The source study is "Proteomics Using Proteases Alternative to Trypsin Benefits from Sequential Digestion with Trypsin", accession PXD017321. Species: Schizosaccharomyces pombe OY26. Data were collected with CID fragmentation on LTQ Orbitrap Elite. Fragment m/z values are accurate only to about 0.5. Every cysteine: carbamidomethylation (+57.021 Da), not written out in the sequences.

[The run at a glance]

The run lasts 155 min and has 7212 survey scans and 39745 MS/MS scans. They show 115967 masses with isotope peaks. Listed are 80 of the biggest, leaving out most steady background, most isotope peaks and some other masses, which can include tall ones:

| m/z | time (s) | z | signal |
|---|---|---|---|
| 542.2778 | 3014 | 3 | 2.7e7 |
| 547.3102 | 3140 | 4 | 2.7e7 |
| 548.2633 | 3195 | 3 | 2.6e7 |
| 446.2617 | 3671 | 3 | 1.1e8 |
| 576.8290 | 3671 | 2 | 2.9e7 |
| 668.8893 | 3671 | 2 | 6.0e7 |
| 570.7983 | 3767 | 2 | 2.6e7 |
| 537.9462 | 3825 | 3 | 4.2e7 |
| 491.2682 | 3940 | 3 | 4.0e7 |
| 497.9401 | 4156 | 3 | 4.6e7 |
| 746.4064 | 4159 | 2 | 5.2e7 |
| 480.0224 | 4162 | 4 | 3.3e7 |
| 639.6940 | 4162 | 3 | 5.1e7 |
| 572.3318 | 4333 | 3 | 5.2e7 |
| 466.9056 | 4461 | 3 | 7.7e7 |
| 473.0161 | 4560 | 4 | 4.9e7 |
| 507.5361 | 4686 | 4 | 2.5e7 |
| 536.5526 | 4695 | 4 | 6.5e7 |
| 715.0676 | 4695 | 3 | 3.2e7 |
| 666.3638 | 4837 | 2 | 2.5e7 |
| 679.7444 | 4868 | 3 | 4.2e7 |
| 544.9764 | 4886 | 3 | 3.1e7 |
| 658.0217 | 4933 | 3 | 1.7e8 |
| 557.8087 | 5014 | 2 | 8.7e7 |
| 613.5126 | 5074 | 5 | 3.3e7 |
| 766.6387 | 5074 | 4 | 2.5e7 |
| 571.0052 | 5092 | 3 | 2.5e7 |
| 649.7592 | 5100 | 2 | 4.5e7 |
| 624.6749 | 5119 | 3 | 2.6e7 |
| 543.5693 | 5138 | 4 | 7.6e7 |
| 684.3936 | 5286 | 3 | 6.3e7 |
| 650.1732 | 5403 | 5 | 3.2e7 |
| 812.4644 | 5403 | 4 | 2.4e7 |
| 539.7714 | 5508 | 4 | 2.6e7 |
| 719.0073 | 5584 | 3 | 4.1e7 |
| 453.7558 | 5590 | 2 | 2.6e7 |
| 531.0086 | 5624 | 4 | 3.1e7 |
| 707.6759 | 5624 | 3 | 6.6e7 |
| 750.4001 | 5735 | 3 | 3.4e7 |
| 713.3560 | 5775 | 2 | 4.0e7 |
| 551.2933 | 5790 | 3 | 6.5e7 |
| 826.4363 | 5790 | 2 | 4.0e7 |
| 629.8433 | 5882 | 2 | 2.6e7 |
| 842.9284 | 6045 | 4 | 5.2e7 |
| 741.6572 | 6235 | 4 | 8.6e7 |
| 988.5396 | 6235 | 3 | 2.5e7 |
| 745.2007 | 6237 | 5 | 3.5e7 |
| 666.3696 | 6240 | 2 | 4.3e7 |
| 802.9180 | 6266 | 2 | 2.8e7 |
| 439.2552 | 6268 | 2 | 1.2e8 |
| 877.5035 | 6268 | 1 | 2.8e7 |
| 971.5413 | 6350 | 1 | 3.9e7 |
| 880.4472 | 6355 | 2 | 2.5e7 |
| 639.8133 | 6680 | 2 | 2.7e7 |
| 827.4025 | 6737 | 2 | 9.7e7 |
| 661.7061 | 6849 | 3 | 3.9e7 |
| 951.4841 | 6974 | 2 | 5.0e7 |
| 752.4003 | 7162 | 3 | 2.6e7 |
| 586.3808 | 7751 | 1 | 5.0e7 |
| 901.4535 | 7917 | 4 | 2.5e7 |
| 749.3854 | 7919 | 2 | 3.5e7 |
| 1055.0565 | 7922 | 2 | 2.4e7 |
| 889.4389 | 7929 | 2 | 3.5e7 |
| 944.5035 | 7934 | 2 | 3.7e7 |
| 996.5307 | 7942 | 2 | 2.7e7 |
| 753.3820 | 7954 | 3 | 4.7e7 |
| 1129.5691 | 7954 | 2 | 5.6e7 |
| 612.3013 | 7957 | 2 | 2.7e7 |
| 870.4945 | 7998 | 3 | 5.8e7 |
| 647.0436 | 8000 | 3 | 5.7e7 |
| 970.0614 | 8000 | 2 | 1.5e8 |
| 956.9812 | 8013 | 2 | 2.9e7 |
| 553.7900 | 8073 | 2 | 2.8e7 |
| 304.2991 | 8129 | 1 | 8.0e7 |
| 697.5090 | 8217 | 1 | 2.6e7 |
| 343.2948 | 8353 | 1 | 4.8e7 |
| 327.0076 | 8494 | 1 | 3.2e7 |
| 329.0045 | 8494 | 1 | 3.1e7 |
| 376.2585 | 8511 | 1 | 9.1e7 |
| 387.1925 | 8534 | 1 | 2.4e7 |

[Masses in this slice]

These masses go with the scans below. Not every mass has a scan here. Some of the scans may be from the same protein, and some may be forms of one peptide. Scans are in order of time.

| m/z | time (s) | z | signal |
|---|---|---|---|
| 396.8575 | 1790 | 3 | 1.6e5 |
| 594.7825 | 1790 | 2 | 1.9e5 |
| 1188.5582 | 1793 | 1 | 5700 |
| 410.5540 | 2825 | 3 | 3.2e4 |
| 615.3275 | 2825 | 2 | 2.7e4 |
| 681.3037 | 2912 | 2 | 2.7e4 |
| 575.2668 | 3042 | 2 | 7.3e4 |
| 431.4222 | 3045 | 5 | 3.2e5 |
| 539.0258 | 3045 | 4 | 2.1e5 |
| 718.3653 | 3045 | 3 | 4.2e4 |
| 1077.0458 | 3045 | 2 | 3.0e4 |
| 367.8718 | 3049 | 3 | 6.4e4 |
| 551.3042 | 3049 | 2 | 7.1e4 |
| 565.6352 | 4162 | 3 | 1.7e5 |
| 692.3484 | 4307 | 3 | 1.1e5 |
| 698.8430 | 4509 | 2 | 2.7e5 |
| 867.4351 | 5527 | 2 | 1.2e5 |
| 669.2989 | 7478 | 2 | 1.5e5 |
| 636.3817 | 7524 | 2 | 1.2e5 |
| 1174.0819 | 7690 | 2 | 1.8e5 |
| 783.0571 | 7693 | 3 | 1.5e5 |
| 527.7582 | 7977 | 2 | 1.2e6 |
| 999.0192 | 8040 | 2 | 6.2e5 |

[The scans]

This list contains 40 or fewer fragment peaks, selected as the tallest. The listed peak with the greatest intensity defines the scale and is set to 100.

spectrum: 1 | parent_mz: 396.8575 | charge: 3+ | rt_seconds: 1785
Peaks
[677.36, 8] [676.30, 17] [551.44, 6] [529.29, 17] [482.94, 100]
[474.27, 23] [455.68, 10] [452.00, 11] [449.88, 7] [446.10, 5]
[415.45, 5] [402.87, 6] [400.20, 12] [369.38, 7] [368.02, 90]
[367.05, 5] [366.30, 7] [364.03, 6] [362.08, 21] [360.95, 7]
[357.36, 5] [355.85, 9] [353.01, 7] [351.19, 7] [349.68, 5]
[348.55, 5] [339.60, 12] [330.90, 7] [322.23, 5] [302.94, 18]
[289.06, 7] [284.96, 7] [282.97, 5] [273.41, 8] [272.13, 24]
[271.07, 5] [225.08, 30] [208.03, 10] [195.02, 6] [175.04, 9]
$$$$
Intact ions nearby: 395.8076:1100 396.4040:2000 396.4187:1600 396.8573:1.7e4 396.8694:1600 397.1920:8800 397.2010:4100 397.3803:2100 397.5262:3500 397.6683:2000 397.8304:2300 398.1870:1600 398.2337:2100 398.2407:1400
Proposed peptides:
1) SHCKFEQPR: confident, 99%
Peak identities: y1 175.04 | b2-NH3 208.03 | b2 225.08 | y2 272.13 | b3-H2O 367.05 | y8^3+ 368.02 | y3 400.20 | y6^2+ 402.87 | y7^2+ 482.94 | y4 529.29 | y8^2+ 551.44 | y5 676.30 | y5 M+1 677.36

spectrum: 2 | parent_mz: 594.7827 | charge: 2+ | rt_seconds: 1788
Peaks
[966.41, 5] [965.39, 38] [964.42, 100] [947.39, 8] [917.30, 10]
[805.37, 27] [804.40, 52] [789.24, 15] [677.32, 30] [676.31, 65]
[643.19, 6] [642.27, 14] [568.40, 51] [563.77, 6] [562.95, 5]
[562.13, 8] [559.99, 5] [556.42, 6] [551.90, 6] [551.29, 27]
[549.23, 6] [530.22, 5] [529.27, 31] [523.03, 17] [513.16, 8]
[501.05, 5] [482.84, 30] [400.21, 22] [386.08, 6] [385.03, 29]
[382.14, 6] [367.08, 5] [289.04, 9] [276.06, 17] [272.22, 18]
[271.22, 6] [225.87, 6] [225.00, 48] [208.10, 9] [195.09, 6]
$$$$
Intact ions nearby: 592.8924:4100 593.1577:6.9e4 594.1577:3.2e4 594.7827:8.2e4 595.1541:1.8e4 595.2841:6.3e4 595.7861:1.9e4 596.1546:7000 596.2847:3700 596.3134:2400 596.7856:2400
Same neutral mass as scan 1, in a different charge state and at about the same time. Shared peaks include that scan's b2, y2, y3, y4, y5, y7^2+ and y8^2+.
Proposed peptides:
1) SHCKFEQPR: confident, 99%
Peak identities: b2 225.00 | y2 272.22 | b3-H2O 367.08 | y3-H2O 382.14 | b3 385.03 | b3 M+1 386.08 | y3 400.21 | y7^2+ 482.84 | b4 513.16 | y4 529.27 | y4 M+1 530.22 | y8^2+ 551.29 | b5-H2O 642.27 | y5 676.31 | y5 M+1 677.32 | b6 789.24 | y6 804.40 | y6 M+1 805.37 | b7 917.30 | y7-NH3 947.39 | y7 964.42 | y7 M+1 965.39

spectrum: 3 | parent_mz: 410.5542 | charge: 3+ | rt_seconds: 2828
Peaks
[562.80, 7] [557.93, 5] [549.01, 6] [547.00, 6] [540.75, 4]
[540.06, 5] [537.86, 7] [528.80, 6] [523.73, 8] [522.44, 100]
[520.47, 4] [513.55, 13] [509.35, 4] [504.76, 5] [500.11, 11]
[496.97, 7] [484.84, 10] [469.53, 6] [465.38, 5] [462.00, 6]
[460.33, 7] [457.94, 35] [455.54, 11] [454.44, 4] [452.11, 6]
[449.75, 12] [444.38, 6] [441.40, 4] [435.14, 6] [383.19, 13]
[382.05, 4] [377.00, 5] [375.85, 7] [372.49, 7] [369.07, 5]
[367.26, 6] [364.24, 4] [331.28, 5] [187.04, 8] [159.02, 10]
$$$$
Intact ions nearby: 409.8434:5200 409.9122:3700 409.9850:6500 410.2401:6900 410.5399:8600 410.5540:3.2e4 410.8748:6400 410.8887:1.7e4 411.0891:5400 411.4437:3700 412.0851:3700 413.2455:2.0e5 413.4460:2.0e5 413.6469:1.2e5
Proposed peptides:
1) DAEQRGELALK: probable, 85%
2) DAEQRGELAIK: unlikely, 15%
The I/L forms fit the peaks equally well.
Peak identities for the first candidate: a2 or b3^2+ 159.02 | b2 187.04 | y3 331.28 | y8^2+ 457.94 | y9-H2O^2+ 513.55 | y9^2+ 522.44 | y10^2+ 557.93

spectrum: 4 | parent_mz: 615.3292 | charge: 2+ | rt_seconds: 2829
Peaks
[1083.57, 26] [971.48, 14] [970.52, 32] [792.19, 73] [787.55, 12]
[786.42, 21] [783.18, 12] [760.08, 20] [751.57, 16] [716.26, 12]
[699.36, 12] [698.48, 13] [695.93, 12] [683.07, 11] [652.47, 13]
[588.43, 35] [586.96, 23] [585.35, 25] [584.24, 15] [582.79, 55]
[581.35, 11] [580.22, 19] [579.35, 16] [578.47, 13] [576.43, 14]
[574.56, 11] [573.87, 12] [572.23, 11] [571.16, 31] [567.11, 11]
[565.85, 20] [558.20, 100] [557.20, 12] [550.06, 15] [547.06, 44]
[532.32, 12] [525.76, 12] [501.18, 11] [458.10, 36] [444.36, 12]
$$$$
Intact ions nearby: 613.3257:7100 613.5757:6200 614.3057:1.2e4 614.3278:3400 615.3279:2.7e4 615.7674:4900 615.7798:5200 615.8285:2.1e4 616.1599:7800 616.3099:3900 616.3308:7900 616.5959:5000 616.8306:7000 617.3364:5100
Proposed peptides:
1) DAEQRGELALK: likely, 80%
2) DAEQRGELAIK: unlikely, 15%
The I/L forms fit the peaks equally well.
Peak identities for the first candidate: y4 or b4 444.36 | y8^2+ 458.10 | y10^2+ 558.20 | b7 or y7 786.42 | b9 970.52 | b9 M+1 971.48 | b10 1083.57

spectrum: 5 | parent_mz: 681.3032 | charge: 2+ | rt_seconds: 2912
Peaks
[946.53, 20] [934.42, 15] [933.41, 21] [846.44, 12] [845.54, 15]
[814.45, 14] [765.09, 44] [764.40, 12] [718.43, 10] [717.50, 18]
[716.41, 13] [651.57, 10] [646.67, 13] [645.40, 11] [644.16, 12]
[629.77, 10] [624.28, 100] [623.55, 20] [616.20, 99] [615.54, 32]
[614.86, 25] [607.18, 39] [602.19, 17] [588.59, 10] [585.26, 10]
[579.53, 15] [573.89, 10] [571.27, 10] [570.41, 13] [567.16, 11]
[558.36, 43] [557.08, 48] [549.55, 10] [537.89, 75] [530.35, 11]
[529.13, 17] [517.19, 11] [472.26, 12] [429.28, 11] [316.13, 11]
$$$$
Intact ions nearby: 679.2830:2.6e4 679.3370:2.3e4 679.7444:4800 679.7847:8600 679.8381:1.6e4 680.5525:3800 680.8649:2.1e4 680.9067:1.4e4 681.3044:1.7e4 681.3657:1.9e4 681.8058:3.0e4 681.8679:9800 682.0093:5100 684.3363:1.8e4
Proposed peptides:
1) DAELSQM[+15.9949]QTHVS: likely, 80%
2) DAELSQM[+15.9949]QSHIS: unlikely, 20%
The evidence is split between these peptides.
Peak identities for the first candidate: b3 316.13 | b4 429.28 | y11^2+ 624.28 | b6 644.16 | y8 933.41 | y8 M+1 934.42

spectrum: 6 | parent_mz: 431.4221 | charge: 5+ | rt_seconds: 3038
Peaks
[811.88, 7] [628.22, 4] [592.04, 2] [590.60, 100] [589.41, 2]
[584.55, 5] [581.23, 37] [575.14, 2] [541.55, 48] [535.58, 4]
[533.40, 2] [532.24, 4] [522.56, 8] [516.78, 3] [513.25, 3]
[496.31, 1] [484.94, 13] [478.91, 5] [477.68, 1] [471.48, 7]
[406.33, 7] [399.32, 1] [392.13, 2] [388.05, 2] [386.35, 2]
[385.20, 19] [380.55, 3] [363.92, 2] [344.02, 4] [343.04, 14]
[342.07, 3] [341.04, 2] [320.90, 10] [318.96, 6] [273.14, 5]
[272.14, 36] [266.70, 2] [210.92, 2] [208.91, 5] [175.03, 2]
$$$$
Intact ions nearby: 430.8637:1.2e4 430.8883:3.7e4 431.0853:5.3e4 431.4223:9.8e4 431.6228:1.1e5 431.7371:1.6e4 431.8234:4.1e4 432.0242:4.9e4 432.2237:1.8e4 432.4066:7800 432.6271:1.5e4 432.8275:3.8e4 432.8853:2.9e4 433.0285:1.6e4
Proposed peptides:
1) SHCKFEQPRHGSLGFLPR: confident, 99%
Peak identities: y1 175.03 | y4^2+ 266.70 | y2 272.14 | y3 385.20 | y3 M+1 386.35 | b12^3+ 484.94 | b4 513.25 | y4 532.24 | y4 M+1 533.40 | b14^3+ 541.55 | y5 589.41 | y15^3+ or b15^3+ 590.60

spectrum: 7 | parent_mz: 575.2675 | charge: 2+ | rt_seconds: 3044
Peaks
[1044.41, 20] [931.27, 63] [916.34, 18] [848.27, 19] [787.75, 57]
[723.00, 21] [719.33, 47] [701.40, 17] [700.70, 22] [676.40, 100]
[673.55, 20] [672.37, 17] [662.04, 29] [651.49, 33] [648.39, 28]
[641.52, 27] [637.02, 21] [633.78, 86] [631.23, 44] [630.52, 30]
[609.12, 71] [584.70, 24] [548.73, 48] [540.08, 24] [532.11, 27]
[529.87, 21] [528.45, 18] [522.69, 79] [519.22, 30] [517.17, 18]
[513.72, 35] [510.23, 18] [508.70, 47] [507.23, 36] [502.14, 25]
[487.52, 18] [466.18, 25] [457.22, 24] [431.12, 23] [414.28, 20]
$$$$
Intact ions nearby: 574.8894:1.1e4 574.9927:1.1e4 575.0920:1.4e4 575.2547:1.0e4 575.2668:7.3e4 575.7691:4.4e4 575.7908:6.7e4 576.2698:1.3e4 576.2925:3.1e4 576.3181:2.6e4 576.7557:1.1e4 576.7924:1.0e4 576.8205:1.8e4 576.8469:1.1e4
Proposed peptides:
1) DDAEAEKTALS: confident, 99%
Peak identities: b4 431.12 | b9^2+ 466.18 | b5 502.14 | y5 519.22 | b10^2+ 522.69 | b6 631.23 | y6 648.39 | y7 719.33 | y8 848.27 | b9 931.27 | b10 1044.41

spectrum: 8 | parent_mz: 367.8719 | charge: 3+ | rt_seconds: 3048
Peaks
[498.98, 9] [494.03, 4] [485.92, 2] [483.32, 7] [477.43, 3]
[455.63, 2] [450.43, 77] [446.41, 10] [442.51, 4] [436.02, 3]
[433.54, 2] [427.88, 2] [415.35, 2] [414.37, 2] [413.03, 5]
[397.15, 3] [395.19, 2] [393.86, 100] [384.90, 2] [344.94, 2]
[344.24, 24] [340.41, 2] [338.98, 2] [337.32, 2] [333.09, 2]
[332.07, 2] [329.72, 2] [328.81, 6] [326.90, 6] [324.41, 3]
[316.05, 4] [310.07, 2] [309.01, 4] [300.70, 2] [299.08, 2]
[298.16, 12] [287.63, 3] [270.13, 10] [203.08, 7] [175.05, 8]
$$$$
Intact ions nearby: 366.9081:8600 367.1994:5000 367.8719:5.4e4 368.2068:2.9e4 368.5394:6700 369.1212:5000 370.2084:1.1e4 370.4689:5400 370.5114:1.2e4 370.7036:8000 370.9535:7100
Proposed peptides:
1) DSIVGERGRL: probable, 95%
Peak identities: a2 175.05 | b2 203.08 | y2-H2O 270.13 | b3-H2O 298.16 | y6^2+ 344.24 | y7^2+ 393.86 | b4 415.35 | y8^2+ 450.43

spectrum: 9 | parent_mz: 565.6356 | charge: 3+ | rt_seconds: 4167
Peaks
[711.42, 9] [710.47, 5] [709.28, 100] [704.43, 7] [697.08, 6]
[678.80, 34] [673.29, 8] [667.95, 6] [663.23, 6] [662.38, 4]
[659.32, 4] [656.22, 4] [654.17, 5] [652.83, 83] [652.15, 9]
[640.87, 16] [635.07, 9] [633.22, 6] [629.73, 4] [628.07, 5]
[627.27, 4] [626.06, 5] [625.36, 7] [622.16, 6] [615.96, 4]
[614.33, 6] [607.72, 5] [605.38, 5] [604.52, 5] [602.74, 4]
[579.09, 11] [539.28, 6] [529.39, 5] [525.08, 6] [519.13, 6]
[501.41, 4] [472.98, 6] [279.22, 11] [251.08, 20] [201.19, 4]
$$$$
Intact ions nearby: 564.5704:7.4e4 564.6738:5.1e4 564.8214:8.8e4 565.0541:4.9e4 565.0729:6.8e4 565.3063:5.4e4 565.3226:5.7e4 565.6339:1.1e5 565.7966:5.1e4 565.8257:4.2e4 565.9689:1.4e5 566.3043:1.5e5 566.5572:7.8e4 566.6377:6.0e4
Proposed peptides:
1) DYIFNVSYHKKIPA: probable, 90%
Peak identities: a2 251.08 | b2 279.22 | b4 539.28 | y10^2+ 579.09 | y11^2+ 652.83 | y12^2+ 709.28

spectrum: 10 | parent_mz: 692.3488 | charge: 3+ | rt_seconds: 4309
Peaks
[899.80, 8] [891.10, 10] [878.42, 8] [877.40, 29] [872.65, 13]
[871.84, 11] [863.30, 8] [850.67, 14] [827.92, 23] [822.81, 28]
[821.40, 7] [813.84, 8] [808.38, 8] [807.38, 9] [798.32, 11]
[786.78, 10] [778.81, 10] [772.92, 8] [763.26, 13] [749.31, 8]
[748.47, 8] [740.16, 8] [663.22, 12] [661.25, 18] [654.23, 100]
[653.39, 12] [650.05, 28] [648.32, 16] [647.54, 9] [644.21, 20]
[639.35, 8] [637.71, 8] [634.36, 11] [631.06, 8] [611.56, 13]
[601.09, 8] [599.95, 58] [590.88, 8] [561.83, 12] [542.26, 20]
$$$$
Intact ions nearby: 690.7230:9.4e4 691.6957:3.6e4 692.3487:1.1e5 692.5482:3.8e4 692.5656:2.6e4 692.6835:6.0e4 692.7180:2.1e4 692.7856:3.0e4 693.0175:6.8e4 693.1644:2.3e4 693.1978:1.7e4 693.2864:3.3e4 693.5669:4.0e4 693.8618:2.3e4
Proposed peptides:
1) DSIVGERGRLDSELRNMQ: probable, 90%
Peak identities: b10^2+ 542.26 | b11-H2O^2+ 590.88 | b11^2+ 599.95 | y17^3+ 654.23 | y5 661.25 | y7 877.40 | y7 M+1 878.42 | b16^2+ 899.80

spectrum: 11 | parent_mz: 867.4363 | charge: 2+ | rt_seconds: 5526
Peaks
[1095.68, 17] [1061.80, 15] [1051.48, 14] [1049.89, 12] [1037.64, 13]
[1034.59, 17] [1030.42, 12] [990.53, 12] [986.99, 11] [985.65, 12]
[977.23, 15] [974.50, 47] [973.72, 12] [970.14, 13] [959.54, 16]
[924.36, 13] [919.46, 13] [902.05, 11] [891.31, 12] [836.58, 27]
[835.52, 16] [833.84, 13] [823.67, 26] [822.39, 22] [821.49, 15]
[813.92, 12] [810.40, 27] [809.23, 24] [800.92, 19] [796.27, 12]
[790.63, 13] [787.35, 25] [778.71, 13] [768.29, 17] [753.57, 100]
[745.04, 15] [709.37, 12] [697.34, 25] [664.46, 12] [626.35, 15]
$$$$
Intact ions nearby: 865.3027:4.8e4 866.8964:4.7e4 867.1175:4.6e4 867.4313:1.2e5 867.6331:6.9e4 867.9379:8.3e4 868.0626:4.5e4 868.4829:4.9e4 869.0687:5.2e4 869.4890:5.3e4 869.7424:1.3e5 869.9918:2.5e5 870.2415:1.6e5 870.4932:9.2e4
Proposed peptides:
1) DLPTQQQLLAQYRC: probable, 90%
Peak identities: y4 626.35 | y5 697.34 | y12^2+ 753.57 | y6 810.40 | b8 924.36 | b9 1037.64 | y8 1051.48

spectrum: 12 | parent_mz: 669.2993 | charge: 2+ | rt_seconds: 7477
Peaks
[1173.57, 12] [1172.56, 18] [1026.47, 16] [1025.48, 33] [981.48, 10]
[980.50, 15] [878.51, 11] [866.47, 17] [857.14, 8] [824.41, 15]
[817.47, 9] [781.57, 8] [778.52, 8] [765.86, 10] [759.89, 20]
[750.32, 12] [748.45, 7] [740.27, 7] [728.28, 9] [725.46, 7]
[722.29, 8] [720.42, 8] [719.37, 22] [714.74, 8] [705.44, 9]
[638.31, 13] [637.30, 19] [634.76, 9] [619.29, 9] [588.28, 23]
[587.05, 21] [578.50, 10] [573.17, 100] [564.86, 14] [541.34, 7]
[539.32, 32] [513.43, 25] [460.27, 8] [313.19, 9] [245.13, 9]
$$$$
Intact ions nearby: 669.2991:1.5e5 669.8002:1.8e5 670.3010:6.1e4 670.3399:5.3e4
Proposed peptides:
1) DEINFMKM[+15.9949]FF: confident, 98%
Peak identities: b2 245.13 | y2 313.19 | y3 460.27 | b8^2+ 513.43 | y4 588.28 | b5 619.29 | y5 719.37 | y5 M+1 720.42 | a6 722.29 | b6 750.32 | y6 866.47 | b7 878.51 | y7 980.50 | y7 M+1 981.48 | b8 1025.48 | b8 M+1 1026.47 | b9 1172.56 | b9 M+1 1173.57

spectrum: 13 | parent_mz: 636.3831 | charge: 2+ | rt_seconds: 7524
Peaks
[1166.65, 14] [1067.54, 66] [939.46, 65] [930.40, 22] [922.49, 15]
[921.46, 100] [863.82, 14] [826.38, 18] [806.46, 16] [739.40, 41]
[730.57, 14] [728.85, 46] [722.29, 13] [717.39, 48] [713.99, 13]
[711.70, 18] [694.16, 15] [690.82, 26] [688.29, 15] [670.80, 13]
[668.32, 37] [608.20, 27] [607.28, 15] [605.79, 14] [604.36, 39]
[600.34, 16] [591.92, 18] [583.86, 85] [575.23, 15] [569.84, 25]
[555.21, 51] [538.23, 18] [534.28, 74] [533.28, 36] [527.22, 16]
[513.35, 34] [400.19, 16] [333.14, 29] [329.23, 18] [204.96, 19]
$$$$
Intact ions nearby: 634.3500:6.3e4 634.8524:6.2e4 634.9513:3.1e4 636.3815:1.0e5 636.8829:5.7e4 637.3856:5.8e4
Proposed peptides:
1) DLINVLASIKVS: confident, 99%
Peak identities: y2 204.96 | y3 333.14 | a5 527.22 | y5 533.28 | b10^2+ 534.28 | b5-NH3 538.23 | b5 555.21 | y11-H2O^2+ 569.84 | b11^2+ 583.86 | y6 604.36 | b6 668.32 | y7 717.39 | b7-NH3 722.29 | b7 739.40 | b8 826.38 | b9-H2O 921.46 | y9 930.40 | b9 939.46 | b10 1067.54 | b11 1166.65

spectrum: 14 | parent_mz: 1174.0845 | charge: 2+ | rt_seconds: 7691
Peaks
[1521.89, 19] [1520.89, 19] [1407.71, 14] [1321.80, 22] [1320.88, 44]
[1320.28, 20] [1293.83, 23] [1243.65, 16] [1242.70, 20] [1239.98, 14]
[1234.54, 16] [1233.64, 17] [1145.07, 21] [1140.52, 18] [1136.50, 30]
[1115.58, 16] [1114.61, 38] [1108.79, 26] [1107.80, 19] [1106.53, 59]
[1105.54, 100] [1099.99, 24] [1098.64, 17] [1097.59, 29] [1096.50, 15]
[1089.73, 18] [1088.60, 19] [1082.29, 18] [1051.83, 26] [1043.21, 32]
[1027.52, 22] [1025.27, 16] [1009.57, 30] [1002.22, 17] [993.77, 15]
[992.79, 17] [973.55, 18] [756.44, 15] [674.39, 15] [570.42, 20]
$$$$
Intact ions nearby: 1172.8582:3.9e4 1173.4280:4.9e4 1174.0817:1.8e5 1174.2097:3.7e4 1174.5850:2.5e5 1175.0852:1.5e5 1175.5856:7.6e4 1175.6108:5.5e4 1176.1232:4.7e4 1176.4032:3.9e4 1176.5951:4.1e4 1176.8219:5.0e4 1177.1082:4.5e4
Proposed peptides:
1) DLNNIWASLSKPEGFENSVIN: probable, 90%
Peak identities: b5 570.42 | b6 756.44 | b18^2+ 1002.22 | b9-H2O 1009.57 | b9 1027.52 | y10-NH3 1088.60 | b10-H2O 1096.50 | b10-NH3 1097.59 | b10-NH3 M+1 1098.64 | y10 1105.54 | y10 M+1 1106.53 | b10 1114.61 | b10 M+1 1115.58 | y11 1233.64 | y11 M+1 1234.54 | b11 1242.70 | b11 M+1 1243.65 | y12 1320.88 | y14 1520.89 | y14 M+1 1521.89

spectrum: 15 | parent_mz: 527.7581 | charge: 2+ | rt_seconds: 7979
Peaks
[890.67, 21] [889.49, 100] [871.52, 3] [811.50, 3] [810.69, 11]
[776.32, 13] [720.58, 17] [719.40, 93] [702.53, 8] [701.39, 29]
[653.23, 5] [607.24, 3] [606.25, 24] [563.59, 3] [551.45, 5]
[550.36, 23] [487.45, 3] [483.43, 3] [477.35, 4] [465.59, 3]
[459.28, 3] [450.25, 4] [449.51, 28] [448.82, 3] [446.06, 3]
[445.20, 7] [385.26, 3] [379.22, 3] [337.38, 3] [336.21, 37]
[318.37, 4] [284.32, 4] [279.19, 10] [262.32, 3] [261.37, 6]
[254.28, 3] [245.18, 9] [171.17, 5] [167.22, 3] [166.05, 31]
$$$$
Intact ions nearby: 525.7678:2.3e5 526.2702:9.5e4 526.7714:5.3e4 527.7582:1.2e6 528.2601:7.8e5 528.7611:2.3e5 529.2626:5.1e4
Proposed peptides:
1) DEPYTLGLF: confident, 99%
Peak identities: y1 166.05 | b2 245.18 | y2 279.19 | y3 336.21 | y5 550.36 | y5 M+1 551.45 | b5 606.25 | b5 M+1 607.24 | b6-H2O 701.39 | b6-H2O M+1 702.53 | b6 719.40 | b6 M+1 720.58 | b7 776.32 | b8-H2O 871.52 | b8 889.49 | b8 M+1 890.67

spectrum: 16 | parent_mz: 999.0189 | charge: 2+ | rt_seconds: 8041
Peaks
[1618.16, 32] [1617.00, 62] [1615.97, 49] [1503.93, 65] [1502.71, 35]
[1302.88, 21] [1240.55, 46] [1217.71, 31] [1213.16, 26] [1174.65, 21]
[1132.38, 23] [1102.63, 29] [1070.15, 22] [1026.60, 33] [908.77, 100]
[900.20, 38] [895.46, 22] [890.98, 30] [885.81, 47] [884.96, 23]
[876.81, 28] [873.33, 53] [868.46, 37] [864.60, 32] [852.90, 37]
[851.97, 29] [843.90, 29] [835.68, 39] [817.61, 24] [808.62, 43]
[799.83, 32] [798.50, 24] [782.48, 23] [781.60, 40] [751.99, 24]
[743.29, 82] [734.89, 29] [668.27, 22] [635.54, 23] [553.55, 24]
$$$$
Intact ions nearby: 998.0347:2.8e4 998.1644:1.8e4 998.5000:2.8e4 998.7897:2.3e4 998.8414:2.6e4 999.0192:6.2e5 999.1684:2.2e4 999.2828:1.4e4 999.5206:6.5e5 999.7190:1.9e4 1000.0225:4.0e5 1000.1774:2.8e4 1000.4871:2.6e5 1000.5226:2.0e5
Proposed peptides:
1) DLPTKLLNMFETVIEAY: confident, 99%
Peak identities: b13^2+ 751.99 | b7 781.60 | b7 M+1 782.48 | b14^2+ 808.62 | b15^2+ 873.33 | y15^2+ 884.96 | b8 895.46 | b16^2+ 908.77 | b9 1026.60 | y9 1102.63 | b11 1302.88 | b14 1615.97

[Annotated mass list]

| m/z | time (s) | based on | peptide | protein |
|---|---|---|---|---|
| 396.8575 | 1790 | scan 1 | SHCKFEQPR | rpl301 (or a close relative) |
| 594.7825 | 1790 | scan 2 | SHCKFEQPR | rpl301 (or a close relative) |
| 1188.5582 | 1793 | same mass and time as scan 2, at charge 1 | SHCKFEQPR | rpl301 (or a close relative) |
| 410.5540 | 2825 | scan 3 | DAEQRGELALK | KRT5 of Homo sapiens (or a close relative), a contaminant |
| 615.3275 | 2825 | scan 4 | DAEQRGELALK (I or L uncertain) | KRT5 of Homo sapiens (or a close relative), a contaminant |
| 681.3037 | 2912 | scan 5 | DAELSQM[+15.9949]QTHVS (uncertain) | KRT5 of Homo sapiens (or a close relative), a contaminant, if the peptide is right |
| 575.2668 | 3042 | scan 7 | DDAEAEKTALS | sey1 |
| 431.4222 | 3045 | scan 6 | SHCKFEQPRHGSLGFLPR | rpl301 (or a close relative) |
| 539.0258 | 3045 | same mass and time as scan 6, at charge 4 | SHCKFEQPRHGSLGFLPR | rpl301 (or a close relative) |
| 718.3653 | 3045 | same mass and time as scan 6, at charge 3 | SHCKFEQPRHGSLGFLPR | rpl301 (or a close relative) |
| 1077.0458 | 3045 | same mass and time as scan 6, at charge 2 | SHCKFEQPRHGSLGFLPR | rpl301 (or a close relative) |
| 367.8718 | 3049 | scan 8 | DSIVGERGRL | KRT5 of Homo sapiens (or a close relative), a contaminant |
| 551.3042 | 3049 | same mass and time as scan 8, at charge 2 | DSIVGERGRL | KRT5 of Homo sapiens (or a close relative), a contaminant |
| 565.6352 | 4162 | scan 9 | DYIFNVSYHKKIPA | sey1 |
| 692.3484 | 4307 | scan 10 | DSIVGERGRLDSELRNMQ | KRT5 of Homo sapiens (or a close relative), a contaminant |
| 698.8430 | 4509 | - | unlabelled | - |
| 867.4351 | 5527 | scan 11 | DLPTQQQLLAQYRC | sey1 |
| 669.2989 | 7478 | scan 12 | DEINFMKM[+15.9949]FF | KRT5 of Homo sapiens (or a close relative), a contaminant |
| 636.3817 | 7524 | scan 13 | DLINVLASIKVS | sey1 |
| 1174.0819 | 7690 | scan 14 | DLNNIWASLSKPEGFENSVIN | sey1 |
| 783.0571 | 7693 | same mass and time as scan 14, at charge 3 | DLNNIWASLSKPEGFENSVIN | sey1 |
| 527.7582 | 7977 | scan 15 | DEPYTLGLF | cdc42 |
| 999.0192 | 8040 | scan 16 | DLPTKLLNMFETVIEAY | sey1 |

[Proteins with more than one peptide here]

- Scans 1, 2 and 6: 2 peptides of Large ribosomal subunit protein uL3A (rpl301, P40372). These scans cover residues 2-19 of its 388 residues. Each could also come from a close relative.
- Scans 3, 4, 8, 10 and 12: 4 peptides of Keratin, type II cytoskeletal 5 (KRT5, P13647, Homo sapiens), a common contaminant. These scans cover residues 231-248, 298-307 and 416-426 of its 590 residues. Scan 5 may belong here too.
- Scans 7, 9, 11, 13, 14 and 16: 6 peptides of Protein sey1 (sey1, Q9UTE0). These scans cover residues 186-206, 244-257, 278-291, 321-337, 585-596 and 752-762 of its 762 residues.